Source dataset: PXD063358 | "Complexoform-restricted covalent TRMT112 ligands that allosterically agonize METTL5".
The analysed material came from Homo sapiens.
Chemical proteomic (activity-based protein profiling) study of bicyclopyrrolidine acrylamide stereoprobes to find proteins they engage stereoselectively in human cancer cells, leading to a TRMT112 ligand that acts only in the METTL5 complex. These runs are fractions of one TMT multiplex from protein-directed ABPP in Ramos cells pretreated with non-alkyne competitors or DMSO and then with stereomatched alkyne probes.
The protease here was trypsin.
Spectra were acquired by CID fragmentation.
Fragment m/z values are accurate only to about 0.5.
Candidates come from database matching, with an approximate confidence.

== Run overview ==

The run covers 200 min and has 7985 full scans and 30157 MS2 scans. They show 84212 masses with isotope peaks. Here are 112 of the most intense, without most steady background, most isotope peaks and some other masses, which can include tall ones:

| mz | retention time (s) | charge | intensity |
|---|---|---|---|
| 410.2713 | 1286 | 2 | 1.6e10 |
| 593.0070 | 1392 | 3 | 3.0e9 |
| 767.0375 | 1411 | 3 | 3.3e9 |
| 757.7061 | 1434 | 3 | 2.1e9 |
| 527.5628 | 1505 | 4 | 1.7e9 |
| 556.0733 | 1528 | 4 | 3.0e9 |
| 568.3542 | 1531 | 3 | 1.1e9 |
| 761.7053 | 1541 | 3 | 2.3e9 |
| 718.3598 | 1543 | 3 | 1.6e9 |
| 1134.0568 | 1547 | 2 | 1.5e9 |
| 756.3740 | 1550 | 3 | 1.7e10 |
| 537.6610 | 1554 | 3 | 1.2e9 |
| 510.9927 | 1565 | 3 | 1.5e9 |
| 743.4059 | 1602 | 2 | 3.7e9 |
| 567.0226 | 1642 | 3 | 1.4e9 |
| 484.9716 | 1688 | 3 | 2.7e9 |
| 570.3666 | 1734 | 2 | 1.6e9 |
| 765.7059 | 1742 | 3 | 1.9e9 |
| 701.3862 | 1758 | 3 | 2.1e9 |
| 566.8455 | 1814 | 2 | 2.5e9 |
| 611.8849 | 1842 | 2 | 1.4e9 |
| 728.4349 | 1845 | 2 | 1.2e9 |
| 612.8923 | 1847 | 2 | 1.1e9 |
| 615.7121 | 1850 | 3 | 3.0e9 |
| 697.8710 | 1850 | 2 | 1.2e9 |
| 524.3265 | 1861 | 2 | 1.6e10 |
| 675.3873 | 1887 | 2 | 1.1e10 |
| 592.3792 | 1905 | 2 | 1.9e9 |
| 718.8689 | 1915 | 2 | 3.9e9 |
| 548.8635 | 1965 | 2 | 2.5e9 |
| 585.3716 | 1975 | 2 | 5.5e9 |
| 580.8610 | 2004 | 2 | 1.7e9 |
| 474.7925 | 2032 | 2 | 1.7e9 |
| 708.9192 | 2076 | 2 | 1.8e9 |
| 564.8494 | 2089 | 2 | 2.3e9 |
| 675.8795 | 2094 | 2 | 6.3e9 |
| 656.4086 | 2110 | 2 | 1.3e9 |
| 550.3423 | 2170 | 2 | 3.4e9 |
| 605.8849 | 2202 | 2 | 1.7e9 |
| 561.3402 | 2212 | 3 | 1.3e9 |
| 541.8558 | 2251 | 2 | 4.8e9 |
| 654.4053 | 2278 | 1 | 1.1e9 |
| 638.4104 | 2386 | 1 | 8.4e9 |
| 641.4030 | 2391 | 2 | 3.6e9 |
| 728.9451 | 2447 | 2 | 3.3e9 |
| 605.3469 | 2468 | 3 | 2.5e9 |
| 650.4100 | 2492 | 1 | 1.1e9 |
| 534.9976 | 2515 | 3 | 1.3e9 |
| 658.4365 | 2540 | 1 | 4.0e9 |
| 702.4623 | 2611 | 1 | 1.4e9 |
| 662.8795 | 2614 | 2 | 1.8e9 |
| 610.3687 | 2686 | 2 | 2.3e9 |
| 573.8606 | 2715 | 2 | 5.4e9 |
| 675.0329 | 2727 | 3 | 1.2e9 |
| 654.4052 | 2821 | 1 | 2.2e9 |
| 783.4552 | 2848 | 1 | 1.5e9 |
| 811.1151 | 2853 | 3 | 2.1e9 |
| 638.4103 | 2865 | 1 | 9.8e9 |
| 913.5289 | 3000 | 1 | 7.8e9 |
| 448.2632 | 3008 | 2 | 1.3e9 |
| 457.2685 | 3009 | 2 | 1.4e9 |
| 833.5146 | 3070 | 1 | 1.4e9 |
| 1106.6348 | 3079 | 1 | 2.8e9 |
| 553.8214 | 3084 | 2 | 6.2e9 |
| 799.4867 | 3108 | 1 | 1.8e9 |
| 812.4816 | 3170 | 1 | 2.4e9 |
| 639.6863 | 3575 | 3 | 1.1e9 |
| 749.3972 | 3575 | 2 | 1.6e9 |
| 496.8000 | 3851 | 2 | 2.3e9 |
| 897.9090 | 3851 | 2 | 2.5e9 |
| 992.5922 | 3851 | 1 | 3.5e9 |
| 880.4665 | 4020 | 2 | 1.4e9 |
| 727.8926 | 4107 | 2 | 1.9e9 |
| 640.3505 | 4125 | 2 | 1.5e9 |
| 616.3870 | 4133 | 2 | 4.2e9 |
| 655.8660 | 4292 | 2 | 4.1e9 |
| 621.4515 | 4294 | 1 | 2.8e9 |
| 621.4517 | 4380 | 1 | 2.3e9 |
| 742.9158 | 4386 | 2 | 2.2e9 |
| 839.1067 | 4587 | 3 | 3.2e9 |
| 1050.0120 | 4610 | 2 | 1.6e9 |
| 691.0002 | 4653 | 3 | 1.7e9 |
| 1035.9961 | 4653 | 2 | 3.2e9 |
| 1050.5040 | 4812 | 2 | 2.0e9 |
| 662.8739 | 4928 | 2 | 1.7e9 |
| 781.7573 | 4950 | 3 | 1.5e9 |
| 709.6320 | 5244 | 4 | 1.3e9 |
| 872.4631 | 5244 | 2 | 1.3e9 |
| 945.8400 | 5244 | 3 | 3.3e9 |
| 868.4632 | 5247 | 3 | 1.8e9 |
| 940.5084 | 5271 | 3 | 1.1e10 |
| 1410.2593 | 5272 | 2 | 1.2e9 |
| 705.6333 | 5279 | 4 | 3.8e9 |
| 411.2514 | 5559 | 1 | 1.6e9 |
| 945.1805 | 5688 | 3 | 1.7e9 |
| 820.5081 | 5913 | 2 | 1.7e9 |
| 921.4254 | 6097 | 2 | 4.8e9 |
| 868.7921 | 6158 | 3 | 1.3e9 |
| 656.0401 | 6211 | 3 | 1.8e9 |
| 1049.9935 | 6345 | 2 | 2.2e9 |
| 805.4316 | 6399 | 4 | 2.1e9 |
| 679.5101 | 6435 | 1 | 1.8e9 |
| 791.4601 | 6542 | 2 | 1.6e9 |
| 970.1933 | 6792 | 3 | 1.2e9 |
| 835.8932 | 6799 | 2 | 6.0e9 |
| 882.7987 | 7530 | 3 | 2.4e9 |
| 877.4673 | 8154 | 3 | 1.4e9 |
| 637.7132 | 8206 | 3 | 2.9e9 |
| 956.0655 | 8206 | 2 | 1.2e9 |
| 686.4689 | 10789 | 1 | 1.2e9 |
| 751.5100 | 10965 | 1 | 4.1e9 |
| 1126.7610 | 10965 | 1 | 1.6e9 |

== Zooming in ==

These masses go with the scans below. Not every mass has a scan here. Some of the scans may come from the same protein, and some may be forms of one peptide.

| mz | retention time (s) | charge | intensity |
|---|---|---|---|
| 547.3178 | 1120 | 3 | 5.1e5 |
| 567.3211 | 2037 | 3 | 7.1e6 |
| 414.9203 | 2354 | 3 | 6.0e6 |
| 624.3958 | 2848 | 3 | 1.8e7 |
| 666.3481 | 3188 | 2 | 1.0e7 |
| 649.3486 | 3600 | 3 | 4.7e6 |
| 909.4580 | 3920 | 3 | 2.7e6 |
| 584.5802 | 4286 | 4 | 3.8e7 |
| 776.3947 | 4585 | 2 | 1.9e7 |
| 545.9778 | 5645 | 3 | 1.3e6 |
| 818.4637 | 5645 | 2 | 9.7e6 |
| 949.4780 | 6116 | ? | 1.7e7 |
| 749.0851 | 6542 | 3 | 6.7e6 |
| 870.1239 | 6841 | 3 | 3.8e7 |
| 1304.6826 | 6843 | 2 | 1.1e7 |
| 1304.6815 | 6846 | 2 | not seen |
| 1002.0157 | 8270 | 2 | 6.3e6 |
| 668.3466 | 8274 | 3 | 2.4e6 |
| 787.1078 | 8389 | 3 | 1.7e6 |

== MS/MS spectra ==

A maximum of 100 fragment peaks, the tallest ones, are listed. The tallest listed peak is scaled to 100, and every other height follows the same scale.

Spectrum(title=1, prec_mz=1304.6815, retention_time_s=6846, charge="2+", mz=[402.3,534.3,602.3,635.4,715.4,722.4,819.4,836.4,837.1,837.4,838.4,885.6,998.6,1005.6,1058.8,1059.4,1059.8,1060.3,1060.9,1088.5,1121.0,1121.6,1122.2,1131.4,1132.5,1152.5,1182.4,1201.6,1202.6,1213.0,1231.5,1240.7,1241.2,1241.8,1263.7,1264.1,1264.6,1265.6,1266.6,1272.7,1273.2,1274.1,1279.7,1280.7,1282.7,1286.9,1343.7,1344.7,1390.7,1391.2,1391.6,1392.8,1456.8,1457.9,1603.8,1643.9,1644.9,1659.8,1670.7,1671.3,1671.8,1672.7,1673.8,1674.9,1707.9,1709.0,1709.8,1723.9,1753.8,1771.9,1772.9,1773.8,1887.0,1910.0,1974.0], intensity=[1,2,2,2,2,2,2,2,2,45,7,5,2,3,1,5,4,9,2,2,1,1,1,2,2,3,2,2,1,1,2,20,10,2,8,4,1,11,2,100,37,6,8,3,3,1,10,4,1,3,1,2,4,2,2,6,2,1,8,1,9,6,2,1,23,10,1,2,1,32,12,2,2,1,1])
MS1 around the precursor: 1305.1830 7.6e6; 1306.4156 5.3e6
Peak labels: y4 402.3; y6 +AE 602.3; y7 +L 715.4; y9 +GL 885.6; y10 +I 998.6; y13 +PTM(+15.99) 1343.7; y14 +L 1456.8; y17 +PAM(+15.99) 1771.9; b2 +(+304.21)-TQ 534.3; b3 +T 635.4; b4 +S 722.4; b5 +D 837.4; b7 +PA 1005.6; b8 +M(+15.99) 1152.5; b9 +L 1265.6; b13 1723.9; b5-H2O 819.4; b5 iso1 838.4; b9 iso1 1266.6; y14 iso1 1457.9; y17 iso1 1772.9
Top hit: (+304.21)-TQTSDPAM(+15.99)LPTM(+15.99)IGLLAEAGVR
Match probability: 99%
From: D-3-phosphoglycerate dehydrogenase (PHGDH, O43175)

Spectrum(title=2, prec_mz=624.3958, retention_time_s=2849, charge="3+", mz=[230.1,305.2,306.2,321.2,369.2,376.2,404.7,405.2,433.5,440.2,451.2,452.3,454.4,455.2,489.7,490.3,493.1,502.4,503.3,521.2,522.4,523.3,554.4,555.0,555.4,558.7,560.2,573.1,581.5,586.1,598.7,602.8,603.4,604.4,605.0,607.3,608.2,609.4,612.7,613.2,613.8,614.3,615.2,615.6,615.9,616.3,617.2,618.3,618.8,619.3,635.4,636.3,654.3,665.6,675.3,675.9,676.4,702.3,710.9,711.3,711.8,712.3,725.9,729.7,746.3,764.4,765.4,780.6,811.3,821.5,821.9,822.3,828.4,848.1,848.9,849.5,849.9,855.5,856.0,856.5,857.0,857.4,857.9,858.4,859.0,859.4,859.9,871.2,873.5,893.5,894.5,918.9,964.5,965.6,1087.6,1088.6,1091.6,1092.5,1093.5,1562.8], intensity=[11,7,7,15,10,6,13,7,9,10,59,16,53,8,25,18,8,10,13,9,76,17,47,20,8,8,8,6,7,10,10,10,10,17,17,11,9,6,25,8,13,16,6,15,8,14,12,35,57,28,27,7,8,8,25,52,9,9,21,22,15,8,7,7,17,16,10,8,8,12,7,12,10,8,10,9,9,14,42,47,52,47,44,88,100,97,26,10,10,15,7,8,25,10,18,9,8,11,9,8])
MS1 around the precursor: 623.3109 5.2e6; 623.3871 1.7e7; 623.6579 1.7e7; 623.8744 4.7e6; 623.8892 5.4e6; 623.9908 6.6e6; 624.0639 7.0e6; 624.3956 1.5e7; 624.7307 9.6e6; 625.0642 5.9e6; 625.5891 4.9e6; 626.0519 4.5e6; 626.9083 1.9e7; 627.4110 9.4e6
Peak labels: y1 +K(+304.21) 451.2; y2 +A 522.4; y3 +L 635.4; y4 +E 764.4; y5 +E 893.5; y6 +A 964.5; b1++ +(+304.21)-K(+304.21) 369.2; b2++ +A 404.7; b3++ +V 454.4; b4++ +A 489.7; b5++ +E 554.4; b7++ +EL 675.9; b8++ +A 711.3; y8-H2O++ 558.7; a2 780.6; y1 iso1 452.3; y2 iso1 523.3; y3 iso1 636.3; y4 iso1 765.4; y5 iso1 894.5; y6 iso1 965.6
Top hit: (+304.21)-K(+304.21)AVAEELAK(+304.21)
Match probability: 99%
From: FAST kinase domain-containing protein 4 (TBRG4, Q969Z0)

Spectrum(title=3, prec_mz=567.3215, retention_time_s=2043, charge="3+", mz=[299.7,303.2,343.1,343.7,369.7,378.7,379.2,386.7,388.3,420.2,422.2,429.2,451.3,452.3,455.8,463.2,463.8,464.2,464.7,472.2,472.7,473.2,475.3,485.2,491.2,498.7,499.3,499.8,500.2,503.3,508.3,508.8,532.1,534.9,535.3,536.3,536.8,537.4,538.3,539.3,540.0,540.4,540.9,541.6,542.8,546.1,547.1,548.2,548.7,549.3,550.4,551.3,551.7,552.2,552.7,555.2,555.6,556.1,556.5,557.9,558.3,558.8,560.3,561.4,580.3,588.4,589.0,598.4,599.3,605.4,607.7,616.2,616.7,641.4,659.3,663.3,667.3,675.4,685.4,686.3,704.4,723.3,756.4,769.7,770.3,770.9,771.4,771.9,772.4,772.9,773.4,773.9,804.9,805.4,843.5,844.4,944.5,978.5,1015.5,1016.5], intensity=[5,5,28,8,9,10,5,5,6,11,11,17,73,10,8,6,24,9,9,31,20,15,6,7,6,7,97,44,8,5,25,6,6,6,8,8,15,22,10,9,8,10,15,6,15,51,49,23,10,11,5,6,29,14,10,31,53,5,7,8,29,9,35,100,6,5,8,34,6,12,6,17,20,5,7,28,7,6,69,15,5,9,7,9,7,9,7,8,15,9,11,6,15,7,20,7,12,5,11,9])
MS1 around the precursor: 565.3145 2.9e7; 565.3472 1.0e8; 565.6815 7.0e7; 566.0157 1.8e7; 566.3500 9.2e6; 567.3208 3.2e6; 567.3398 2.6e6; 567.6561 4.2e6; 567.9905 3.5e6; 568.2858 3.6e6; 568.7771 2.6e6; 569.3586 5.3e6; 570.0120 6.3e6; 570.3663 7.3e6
Peak labels: y1 +K(+304.21) 451.3; y2 +M(+15.99) 598.4; y3 +S 685.4; y3++ 343.1; y4 +A 756.4; y4++ 378.7; y5++ +T 429.2; b4 772.4; b5 +A 843.5; b5++ 422.2; b6 +T 944.5; b6++ 472.7; b7 +A 1015.5; b7++ 508.3; b8++ +S 551.7; y2-H2O 580.3; b6-H2O++ 463.8; b7-H2O++ 499.3; parent-H2O+++ 561.4; y1 iso1 452.3; y2 iso1 599.3; y3 iso1 686.3; b5 iso1 844.4; b7 iso1 1016.5
Top hit: (+304.21)-Q(+0.98)IPQATASM(+15.99)K(+304.21)
Match probability: 60%
Close rivals: (+304.21)-QIPQ(+0.98)ATASM(+15.99)K(+304.21) (confidence 40%)
Localization is not certain.
From: D-3-phosphoglycerate dehydrogenase (PHGDH, O43175)

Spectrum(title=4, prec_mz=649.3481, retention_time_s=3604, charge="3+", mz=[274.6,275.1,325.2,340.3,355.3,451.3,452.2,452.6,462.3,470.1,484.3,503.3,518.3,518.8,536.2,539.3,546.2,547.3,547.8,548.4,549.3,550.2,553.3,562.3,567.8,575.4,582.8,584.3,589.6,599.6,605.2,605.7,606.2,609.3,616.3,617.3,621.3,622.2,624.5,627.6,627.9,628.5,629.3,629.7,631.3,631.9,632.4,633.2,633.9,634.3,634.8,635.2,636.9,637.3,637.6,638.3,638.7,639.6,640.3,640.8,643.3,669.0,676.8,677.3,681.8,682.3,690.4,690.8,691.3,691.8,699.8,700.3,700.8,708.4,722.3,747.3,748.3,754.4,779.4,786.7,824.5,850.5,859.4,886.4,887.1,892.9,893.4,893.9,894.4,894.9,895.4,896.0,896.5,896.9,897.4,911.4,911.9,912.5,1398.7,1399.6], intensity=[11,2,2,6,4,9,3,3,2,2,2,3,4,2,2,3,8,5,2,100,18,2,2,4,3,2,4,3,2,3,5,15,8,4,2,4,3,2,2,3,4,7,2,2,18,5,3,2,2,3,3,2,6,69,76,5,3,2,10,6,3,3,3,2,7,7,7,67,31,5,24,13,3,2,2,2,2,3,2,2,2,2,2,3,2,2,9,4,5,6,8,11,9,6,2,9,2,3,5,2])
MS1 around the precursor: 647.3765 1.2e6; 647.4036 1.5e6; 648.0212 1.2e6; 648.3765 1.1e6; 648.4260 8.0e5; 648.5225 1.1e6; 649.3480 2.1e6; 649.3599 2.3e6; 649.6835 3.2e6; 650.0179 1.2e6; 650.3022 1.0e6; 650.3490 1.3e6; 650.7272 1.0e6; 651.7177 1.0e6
Peak labels: y1 +K(+304.21) 451.3; y2 +P 548.4; y2++ 274.6; y7++ 518.3; b2 +(+304.21)-FS 539.3; b5 +IGD 824.5; b6 +S 911.4; b9++ +PDS 605.7; b11 +ST 1398.7; b11++ 699.8; y3-H2O 631.3; b3-H2O 634.3; b6-H2O 893.4; b10-H2O++ 640.3; b11-H2O++ 690.8; y2 iso1 549.3; b11 iso1 1399.6
Top hit: (+304.21)-FSIGDSPDSSTPK(+304.21)
Match probability: 99%
From: G2 and S phase-expressed protein 1 (GTSE1, Q9NYZ3)

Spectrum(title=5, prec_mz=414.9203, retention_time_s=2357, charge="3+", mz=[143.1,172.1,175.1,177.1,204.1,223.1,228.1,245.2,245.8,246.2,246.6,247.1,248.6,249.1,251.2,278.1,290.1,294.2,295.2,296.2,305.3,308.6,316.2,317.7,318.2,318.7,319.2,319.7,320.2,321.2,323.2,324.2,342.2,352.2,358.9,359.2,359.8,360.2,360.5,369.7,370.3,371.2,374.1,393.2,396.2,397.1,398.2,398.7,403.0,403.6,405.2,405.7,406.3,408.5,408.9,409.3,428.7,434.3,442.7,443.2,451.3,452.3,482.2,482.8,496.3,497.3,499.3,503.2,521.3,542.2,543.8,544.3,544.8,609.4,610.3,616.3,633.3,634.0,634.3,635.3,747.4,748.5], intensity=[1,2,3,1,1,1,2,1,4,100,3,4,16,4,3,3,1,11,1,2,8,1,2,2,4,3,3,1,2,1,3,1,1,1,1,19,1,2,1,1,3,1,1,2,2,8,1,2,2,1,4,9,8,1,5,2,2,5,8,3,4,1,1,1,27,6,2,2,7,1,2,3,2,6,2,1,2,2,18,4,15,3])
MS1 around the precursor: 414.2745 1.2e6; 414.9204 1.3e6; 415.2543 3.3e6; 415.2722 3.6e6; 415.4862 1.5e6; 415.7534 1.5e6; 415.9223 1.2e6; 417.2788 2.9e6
Peak labels: y1 +R 175.1; y2 +A 246.2; y3 +L 359.2; y4 +H 496.3; y4++ 248.6; y5 +L 609.4; y5++ 305.3; y7++ +SL 405.7; b1 +(+304.21)-E 434.3; b2 +S 521.3; b3 +L 634.3; b4 +L 747.4; b5++ +H 442.7; b6++ +L 499.3; b2-H2O 503.2; a1 406.3; y4 iso1 497.3; y5 iso1 610.3; b3 iso1 635.3; b4 iso1 748.5
Top hit: (+304.21)-ESLLHLAR
Match probability: 99%
From: EF-hand calcium-binding domain-containing protein 4B (CRACR2A, Q9BSW2)

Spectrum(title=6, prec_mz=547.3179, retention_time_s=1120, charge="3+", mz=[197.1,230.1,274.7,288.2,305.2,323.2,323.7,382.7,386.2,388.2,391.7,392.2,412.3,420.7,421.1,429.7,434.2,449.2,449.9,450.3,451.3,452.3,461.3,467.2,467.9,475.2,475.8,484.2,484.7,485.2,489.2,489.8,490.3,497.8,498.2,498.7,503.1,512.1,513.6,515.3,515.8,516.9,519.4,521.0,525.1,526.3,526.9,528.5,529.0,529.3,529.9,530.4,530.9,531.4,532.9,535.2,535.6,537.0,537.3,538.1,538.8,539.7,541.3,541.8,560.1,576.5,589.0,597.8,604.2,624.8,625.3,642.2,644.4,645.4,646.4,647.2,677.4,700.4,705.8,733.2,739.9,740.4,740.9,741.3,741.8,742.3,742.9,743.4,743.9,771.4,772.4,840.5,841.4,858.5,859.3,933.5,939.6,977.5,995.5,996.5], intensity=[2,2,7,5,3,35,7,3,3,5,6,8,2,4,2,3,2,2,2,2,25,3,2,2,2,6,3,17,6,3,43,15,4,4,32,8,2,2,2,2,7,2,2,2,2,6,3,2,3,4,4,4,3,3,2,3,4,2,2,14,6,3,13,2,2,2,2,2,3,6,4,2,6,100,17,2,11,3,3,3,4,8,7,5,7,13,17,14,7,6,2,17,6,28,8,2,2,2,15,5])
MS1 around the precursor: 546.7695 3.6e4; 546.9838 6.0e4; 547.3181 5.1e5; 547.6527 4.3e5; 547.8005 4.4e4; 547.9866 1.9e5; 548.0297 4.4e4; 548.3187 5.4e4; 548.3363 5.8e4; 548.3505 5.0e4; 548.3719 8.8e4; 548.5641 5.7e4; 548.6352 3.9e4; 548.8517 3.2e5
Peak labels: y1 +K(+304.21) 451.3; y3 +PP 645.4; y3++ 323.2; y9++ 624.8; b1 +(+304.21)-S 392.2; b2 +P 489.2; b4 +PN 700.4; b5 +A 771.4; b5++ 386.2; b6 +S 858.5; b6++ 429.7; b7 +H 995.5; b7++ 498.2; b6-H2O 840.5; a5 743.4; b7-NH3++ or b7-H2O++ 489.8; parent-H2O+++ 541.3; y1 iso1 452.3; y3 iso1 646.4; b5 iso1 772.4; b6 iso1 859.3; b7 iso1 996.5
Top hit: (+304.21)-SPPNASHPPK(+304.21)
Match probability: 99%
From: CapZ-interacting protein (RCSD1, Q6JBY9)

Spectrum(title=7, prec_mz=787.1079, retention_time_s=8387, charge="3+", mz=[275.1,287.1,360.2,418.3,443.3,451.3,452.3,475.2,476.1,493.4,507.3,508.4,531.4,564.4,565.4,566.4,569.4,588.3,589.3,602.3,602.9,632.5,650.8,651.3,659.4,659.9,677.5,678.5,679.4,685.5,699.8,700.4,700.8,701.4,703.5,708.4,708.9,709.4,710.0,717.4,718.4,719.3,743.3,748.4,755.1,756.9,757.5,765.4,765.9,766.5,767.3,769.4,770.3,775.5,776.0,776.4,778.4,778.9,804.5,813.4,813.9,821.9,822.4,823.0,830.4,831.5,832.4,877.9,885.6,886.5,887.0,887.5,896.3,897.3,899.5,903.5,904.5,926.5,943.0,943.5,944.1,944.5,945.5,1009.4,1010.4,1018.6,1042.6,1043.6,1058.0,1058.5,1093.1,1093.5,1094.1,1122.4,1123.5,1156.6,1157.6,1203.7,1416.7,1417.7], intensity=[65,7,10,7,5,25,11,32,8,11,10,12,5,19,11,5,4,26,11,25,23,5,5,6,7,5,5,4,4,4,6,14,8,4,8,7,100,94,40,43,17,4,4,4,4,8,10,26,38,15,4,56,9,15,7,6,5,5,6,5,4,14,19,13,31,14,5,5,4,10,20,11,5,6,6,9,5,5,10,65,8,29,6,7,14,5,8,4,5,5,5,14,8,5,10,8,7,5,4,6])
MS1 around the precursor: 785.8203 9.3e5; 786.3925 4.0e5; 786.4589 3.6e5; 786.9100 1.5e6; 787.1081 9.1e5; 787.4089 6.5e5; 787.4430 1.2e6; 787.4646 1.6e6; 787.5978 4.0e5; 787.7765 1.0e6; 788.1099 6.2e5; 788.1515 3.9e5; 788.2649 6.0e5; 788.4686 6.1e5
Peak labels: y3 +NAR 360.2; y4 +D 475.2; y5 +I 588.3; y6 +Q(+0.98) 717.4; y7 +L 830.4; y8 +L 943.5; y9 +V 1042.6; y10 +N 1156.6; y14++ 778.4; b1 +(+304.21)-I 418.3; b2 +L 531.4; b3 +T 632.5; b4 +A 703.5; b5 +T 804.5; b6 +V 903.5; b7 +D 1018.6; b9 +NA 1203.7; b9++ 602.3; b10++ +N 659.4; b11 +V 1416.7; b11++ 708.9; b12++ +L 765.9; b13++ +L 822.4; b14++ +Q(+0.98) 887.0; b15++ +I 943.0; b18++ +DNA 1093.5; y8-NH3 926.5; y14-H2O++ 769.4; b4-H2O 685.5; b6-H2O 885.6; y4 iso1 476.1; y5 iso1 589.3; y6 iso1 718.4; y7 iso1 831.5; b6 iso1 904.5; y9 iso1 1043.6; y10 iso1 1157.6
Top hit: (+304.21)-ILTATVDNANVLLQ(+0.98)IDNAR
Match probability: 99%
From: Keratin, type I cytoskeletal 14 (KRT14, P02533) (or a close relative), a common contaminant

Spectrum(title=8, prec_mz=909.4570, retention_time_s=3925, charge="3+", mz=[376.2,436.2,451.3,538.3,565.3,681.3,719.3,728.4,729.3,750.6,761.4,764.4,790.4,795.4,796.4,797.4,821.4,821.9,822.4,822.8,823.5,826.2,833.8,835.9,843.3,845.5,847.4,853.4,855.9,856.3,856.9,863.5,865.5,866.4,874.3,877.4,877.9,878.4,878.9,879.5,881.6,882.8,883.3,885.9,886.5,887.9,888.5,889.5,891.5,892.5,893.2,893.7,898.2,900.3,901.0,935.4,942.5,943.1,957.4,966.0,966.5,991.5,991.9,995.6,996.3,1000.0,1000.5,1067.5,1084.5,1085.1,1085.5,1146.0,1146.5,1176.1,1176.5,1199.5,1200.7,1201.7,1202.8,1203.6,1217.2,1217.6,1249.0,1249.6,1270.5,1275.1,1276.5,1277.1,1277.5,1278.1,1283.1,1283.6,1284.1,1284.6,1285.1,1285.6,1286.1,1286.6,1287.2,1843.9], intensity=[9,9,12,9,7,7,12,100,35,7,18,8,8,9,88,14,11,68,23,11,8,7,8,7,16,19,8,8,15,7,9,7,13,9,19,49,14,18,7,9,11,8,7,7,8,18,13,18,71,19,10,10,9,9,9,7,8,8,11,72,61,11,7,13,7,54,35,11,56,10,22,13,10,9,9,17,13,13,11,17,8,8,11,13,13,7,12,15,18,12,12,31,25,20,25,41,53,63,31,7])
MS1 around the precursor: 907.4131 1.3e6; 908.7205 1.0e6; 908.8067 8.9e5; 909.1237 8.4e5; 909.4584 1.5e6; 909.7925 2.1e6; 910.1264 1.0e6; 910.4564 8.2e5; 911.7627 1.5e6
Peak labels: y3 +NFR 436.2; y4 +E 565.3; y5 +Y 728.4; y6 +D 843.3; y8 +QL 1084.5; y9 +D 1199.5; y10 +A 1270.5; y14++ 966.0; y18++ 1176.1; b1 +(+304.21)-A 376.2; b4 +TGF 681.3; b5 +D 796.4; b6 +G 853.4; b10++ 764.4; b11++ +D 821.9; b12++ +Q 885.9; b13++ +L 942.5; b14++ +D 1000.0; b16++ +YE 1146.0; b17++ +N 1203.6; b18++ +F 1277.1; y6-NH3 826.2; y8-NH3 1067.5; y5 iso1 729.3; b5 iso1 797.4; y9 iso1 1200.7
Top hit: (+304.21)-ATGFDGGNK(+304.21)ADQLDYENFR
Match probability: 99%
From: THO complex subunit 2 (THOC2, Q8NI27)

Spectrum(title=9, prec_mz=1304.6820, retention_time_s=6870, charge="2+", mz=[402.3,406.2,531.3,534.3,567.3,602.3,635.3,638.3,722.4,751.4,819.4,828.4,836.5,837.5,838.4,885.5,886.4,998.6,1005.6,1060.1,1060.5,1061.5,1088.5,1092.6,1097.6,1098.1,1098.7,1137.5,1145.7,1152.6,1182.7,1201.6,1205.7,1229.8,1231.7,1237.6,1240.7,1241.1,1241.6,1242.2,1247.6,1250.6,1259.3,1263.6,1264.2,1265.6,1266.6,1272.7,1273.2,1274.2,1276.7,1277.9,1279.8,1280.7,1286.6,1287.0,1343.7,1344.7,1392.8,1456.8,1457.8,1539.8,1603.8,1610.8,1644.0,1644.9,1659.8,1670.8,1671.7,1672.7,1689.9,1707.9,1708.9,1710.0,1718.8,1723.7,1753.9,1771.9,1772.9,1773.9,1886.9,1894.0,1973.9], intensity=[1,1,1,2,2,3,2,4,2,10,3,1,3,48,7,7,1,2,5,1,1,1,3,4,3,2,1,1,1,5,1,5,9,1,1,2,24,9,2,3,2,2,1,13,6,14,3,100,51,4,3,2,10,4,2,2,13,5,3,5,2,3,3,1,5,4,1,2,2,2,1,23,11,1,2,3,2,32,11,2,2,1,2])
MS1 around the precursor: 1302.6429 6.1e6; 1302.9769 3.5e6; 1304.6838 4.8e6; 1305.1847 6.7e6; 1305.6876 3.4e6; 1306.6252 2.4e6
Same precursor as scan 1 and at about the same time. Shared peaks include that scan's b9, b13, y6, y9, y10, y13, y14 and y17.
Peak labels: y5 531.3; y6 +A 602.3; y9 +GLL 885.5; y10 +I 998.6; y13 +PTM(+15.99) 1343.7; y14 +L 1456.8; y15 +M(+15.99) 1603.8; y17 +PA 1771.9; y18 +D 1886.9; b2 +(+304.21)-TQ 534.3; b3 +T 635.3; b5 +SD 837.5; b7 +PA 1005.6; b8 +M(+15.99) 1152.6; b9 +L 1265.6; b12 +PTM(+15.99) 1610.8; b13 +I 1723.7; b15 +GL 1894.0; b5-H2O 819.4; a9 1237.6; b5 iso1 838.4; y9 iso1 886.4; b9 iso1 1266.6; y14 iso1 1457.8; y17 iso1 1772.9
Top hit: (+304.21)-TQTSDPAM(+15.99)LPTM(+15.99)IGLLAEAGVR
Match probability: 99%
From: D-3-phosphoglycerate dehydrogenase (PHGDH, O43175)

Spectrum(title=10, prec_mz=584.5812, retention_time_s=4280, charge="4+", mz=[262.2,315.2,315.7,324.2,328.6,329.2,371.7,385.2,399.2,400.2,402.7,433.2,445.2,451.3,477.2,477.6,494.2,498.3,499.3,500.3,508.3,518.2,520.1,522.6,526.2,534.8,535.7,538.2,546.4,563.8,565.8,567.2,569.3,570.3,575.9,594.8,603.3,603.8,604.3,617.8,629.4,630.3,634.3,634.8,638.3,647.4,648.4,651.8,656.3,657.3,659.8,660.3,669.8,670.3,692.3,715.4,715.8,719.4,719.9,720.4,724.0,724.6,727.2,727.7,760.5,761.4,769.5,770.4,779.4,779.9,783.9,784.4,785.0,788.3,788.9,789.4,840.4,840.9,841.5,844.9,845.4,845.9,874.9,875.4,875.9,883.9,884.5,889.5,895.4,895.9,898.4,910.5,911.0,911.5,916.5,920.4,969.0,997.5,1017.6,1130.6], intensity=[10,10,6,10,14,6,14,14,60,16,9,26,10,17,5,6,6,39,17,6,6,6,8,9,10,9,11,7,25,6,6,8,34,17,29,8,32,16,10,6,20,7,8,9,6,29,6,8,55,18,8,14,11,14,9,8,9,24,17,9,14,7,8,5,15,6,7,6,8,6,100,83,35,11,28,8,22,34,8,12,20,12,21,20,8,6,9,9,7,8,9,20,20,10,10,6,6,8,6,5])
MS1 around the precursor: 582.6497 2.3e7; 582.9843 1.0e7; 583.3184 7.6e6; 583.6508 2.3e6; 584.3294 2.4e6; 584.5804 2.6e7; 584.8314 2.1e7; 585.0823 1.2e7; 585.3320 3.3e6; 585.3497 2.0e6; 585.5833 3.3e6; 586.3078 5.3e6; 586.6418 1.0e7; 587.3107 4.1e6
Peak labels: y2 +SR 262.2; y3 +H 399.2; y4 +V 498.3; y5 +A 569.3; y6 +S 656.3; y6++ 328.6; y7 +I 769.5; y7++ 385.2; y8 +E 898.4; y9 +V 997.5; y10++ +A 534.8; y11++ +H 603.3; y12++ +L 659.8; y13++ +Q 724.0; y15++ +LE 845.4; y16++ +T 895.4; b1 +(+304.21)-Q 433.2; b2 +L 546.4; b3 +T 647.4; b4 +L 760.5; b5 +E 889.5; b6 +Q 1017.6; b7 +L 1130.6; b9++ +HA 670.3; b10++ +V 719.4; b11++ +E 783.9; b12++ +I 840.9; b13++ +S 884.5; b15++ +AV 969.0; y6-H2O 638.3; b3-H2O 629.4; y3 iso1 400.2; y5 iso1 570.3; b3 iso1 648.4; y6 iso1 657.3; b4 iso1 761.4
Top hit: (+304.21)-QLTLEQLHAVEISAVHSR
Match probability: 99%
From: Tudor-interacting repair regulator protein (NUDT16L1, Q9BRJ7)

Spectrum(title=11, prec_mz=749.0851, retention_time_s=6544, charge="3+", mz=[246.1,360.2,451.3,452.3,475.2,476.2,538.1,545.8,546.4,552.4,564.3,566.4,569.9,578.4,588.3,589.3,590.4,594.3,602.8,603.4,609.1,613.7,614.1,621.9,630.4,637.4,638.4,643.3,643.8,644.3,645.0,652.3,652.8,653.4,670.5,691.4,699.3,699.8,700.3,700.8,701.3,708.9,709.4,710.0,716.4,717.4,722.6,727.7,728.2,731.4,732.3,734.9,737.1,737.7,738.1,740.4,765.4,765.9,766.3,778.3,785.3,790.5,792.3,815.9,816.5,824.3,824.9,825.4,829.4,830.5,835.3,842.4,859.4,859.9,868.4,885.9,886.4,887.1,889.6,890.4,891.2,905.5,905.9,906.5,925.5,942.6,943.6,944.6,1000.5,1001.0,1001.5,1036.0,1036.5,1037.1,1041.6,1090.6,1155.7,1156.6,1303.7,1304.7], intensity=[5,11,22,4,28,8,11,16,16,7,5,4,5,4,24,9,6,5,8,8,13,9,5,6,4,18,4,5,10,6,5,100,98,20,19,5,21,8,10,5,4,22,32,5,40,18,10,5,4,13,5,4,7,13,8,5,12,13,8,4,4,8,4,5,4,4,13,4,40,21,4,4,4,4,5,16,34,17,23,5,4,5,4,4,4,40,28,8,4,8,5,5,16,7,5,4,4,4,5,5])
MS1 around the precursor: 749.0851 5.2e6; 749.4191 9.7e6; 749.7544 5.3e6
Relative to scan 7, this peptide measures about 114.07 Da lighter. Shared peaks include that scan's y3, y4 and y5. Shifted by that mass, divided by the ion's charge: that scan's b10++ to 602.8 (b9++ here), b11++ to 652.3 (b10++ here), b13++ to 765.9 (b12++ here), b15++ to 886.4 (b14++ here), b18++ to 1036.5 (b17++ here).
Peak labels: y2 +AR 246.1; y3 +N 360.2; y4 +D 475.2; y5 +I 588.3; y6 +Q 716.4; y7 +L 829.4; y8 +L 942.6; y9 +V 1041.6; y10 +N 1155.7; y10++ 578.4; y11++ +A 613.7; b4 691.4; b5 +V 790.5; b8 +DNA 1090.6; b8++ 545.8; b9++ +N 602.8; b10 +V 1303.7; b10++ 652.3; b11++ +L 709.4; b12++ +L 765.9; b14++ +QI 886.4; b17++ +DNA 1036.5; y6-NH3 699.3; y8-NH3 925.5; y4 iso1 476.2; y5 iso1 589.3; y6 iso1 717.4; y7 iso1 830.5; b10 iso1 1304.7
Top hit: (+304.21)-LTATVDNANVLLQIDNAR
Match probability: 99%
From: Keratin, type I cytoskeletal 14 (KRT14, P02533) (or a close relative), a common contaminant

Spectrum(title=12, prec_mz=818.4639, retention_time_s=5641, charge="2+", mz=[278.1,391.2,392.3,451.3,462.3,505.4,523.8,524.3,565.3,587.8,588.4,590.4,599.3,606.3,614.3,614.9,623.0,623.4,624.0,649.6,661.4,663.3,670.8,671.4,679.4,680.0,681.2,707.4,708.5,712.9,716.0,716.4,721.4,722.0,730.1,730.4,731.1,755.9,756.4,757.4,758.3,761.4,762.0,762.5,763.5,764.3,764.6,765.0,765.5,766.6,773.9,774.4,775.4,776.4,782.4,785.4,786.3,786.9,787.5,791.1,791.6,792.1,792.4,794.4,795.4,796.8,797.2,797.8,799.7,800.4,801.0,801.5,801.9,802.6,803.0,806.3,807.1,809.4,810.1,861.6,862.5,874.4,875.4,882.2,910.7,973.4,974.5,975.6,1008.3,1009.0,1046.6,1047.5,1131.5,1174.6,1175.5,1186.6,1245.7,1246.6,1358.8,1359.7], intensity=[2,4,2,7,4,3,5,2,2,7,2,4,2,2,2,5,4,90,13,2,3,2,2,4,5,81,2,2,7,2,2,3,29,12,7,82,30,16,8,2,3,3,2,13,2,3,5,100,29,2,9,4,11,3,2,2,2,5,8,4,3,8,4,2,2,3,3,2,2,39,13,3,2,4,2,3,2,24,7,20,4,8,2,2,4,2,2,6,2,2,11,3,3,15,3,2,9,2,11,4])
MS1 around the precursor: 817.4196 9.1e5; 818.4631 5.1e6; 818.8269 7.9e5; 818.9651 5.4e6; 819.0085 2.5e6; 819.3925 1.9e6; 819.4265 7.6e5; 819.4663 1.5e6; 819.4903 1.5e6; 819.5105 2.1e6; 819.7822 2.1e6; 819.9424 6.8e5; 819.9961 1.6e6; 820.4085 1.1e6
Peak labels: y3 +TSA 278.1; y4 +L 391.2; y5 +A 462.3; y6 +Q 590.4; y7 +A 661.4; y8 +N 775.4; y9 +V 874.4; y12 +TGV 1131.5; b2 +(+304.21)-SL 505.4; b3 +T 606.3; b5 +GV 762.5; b6 +V 861.6; b7 +N 975.6; b8 +A 1046.6; b9 +Q 1174.6; b10 +A 1245.7; b11 +L 1358.8; y8-NH3 758.3; b3-H2O 588.4; parent-H2O++ 809.4; b5 iso1 763.5; y8 iso1 776.4; b6 iso1 862.5; y9 iso1 875.4; b8 iso1 1047.5; b9 iso1 1175.5; b10 iso1 1246.6; b11 iso1 1359.7
Top hit: (+304.21)-SLTGVVNAQALTSA
Match probability: 90%
From: D-3-phosphoglycerate dehydrogenase (PHGDH, O43175)

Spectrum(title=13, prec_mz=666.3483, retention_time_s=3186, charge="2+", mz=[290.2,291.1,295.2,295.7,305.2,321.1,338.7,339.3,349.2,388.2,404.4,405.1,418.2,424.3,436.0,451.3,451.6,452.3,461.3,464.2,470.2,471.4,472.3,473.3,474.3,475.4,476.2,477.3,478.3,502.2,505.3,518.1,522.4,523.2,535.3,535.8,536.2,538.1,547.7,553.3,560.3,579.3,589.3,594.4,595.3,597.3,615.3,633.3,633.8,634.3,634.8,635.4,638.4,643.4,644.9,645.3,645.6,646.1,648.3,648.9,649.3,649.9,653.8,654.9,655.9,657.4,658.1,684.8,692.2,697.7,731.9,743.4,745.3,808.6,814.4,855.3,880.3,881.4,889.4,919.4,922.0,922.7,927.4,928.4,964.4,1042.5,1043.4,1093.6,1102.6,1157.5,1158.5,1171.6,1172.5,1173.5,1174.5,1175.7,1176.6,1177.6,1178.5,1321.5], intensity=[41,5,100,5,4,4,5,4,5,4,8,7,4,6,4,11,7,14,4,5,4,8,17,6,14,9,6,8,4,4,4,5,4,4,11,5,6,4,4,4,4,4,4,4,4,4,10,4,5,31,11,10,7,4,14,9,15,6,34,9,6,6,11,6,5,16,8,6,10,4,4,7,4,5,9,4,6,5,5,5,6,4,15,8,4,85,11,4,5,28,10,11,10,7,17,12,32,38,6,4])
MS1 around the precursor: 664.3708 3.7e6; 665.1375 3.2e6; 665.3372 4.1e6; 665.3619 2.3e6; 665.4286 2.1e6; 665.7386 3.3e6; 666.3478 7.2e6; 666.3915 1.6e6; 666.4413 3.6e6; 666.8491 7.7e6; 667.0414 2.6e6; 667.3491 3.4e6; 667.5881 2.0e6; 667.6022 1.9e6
Peak labels: y2 +DR 290.2; y3 +D 405.1; y5 +AL 589.3; y5++ 295.2; y7 +YQ 880.3; b1 +(+304.21)-F 452.3; b2 +Y 615.3; b3 +Q 743.4; b4 +A 814.4; b5 +L 927.4; b6 +D 1042.5; b7 +D 1157.5; y3-NH3 388.2; b2-H2O 597.3; a1 424.3; parent-H2O++ 657.4; b5 iso1 928.4; b6 iso1 1043.4; b7 iso1 1158.5
Top hit: (+304.21)-FYQALDDR
Match probability: 99%
From: 1-acyl-sn-glycerol-3-phosphate acyltransferase epsilon (AGPAT5, Q9NUQ2)

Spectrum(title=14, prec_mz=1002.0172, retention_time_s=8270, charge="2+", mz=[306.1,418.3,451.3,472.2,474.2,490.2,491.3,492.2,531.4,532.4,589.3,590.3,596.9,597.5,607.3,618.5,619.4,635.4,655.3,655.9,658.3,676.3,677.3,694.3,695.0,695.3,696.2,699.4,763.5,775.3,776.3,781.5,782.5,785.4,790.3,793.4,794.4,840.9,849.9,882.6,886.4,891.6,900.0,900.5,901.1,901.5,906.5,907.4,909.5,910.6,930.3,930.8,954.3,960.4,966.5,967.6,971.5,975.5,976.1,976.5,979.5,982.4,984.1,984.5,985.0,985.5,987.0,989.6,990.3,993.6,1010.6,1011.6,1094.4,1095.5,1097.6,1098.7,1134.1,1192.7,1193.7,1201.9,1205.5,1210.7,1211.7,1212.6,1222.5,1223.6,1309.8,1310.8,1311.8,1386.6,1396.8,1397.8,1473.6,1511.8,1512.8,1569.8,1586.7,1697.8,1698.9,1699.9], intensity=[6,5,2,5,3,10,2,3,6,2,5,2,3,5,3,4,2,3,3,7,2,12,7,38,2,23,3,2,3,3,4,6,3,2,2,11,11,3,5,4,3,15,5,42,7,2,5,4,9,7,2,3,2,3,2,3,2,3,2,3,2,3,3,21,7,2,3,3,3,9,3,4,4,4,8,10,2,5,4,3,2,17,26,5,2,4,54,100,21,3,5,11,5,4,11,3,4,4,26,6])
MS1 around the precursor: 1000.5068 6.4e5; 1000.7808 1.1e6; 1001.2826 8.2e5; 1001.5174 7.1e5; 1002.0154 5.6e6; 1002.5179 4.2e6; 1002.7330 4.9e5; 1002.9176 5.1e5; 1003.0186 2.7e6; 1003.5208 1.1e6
Peak labels: y2 +TW 306.1; y4 +GE 492.2; y5 +D 607.3; y6 +S 694.3; y7 +V 793.4; y8 +L 906.5; y11 +QTS 1222.5; b1 +(+304.21)-L 418.3; b2 +L 531.4; b3 +S 618.5; b4 +Y 781.5; b5 +Q 909.5; b6 +T 1010.6; b7 +S 1097.6; b8 +L 1210.7; b9 +V 1309.8; b10 +S 1396.8; b11 +D 1511.8; b13 +GE 1697.8; y4-H2O 474.2; y5-H2O 589.3; y6-H2O 676.3; y7-H2O 775.3; y9-H2O 975.5; b4-H2O 763.5; b5-H2O 891.6; b8-H2O 1192.7; b2 iso1 532.4; b4 iso1 782.5
Top hit: (+304.21)-LLSYQTSLVSDGETW
Match probability: 99%
From: D-3-phosphoglycerate dehydrogenase (PHGDH, O43175)

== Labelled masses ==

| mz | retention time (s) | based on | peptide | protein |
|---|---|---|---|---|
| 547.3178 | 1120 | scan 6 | (+304.21)-SPPNASHPPK(+304.21) | RCSD1 |
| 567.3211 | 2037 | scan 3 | (+304.21)-Q(+0.98)IPQATASM(+15.99)K(+304.21) (site uncertain) | PHGDH |
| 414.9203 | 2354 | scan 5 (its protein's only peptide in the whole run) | (+304.21)-ESLLHLAR | CRACR2A (rests on one peptide) |
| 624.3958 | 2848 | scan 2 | (+304.21)-K(+304.21)AVAEELAK(+304.21) | TBRG4 |
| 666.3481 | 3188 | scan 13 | (+304.21)-FYQALDDR | AGPAT5 |
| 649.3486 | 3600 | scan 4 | (+304.21)-FSIGDSPDSSTPK(+304.21) | GTSE1 |
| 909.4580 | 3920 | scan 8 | (+304.21)-ATGFDGGNK(+304.21)ADQLDYENFR | THOC2 |
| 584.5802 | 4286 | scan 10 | (+304.21)-QLTLEQLHAVEISAVHSR | NUDT16L1 |
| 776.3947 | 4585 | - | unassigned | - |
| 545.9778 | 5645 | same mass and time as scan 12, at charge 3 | (+304.21)-SLTGVVNAQALTSA | PHGDH |
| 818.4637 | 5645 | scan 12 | (+304.21)-SLTGVVNAQALTSA | PHGDH |
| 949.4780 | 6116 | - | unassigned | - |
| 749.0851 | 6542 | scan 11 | (+304.21)-LTATVDNANVLLQIDNAR | KRT14 (or a close relative), a contaminant |
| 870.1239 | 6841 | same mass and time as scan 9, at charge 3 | (+304.21)-TQTSDPAM(+15.99)LPTM(+15.99)IGLLAEAGVR | PHGDH |
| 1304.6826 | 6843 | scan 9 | (+304.21)-TQTSDPAM(+15.99)LPTM(+15.99)IGLLAEAGVR | PHGDH |
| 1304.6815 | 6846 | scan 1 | (+304.21)-TQTSDPAM(+15.99)LPTM(+15.99)IGLLAEAGVR | PHGDH |
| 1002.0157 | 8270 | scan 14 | (+304.21)-LLSYQTSLVSDGETW | PHGDH |
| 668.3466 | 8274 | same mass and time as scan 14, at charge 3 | (+304.21)-LLSYQTSLVSDGETW | PHGDH |
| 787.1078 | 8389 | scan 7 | (+304.21)-ILTATVDNANVLLQ(+0.98)IDNAR | KRT14 (or a close relative), a contaminant |

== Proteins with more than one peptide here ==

- Scans 1, 3, 9, 12 and 14: 4 peptides of D-3-phosphoglycerate dehydrogenase (PHGDH, O43175). These scans cover residues 120-129, 311-324 and 470-506 of its 533 residues.
- Scans 7 and 11: 2 peptides of Keratin, type I cytoskeletal 14 (KRT14, P02533), a common contaminant. These scans cover residues 176-194 of its 472 residues.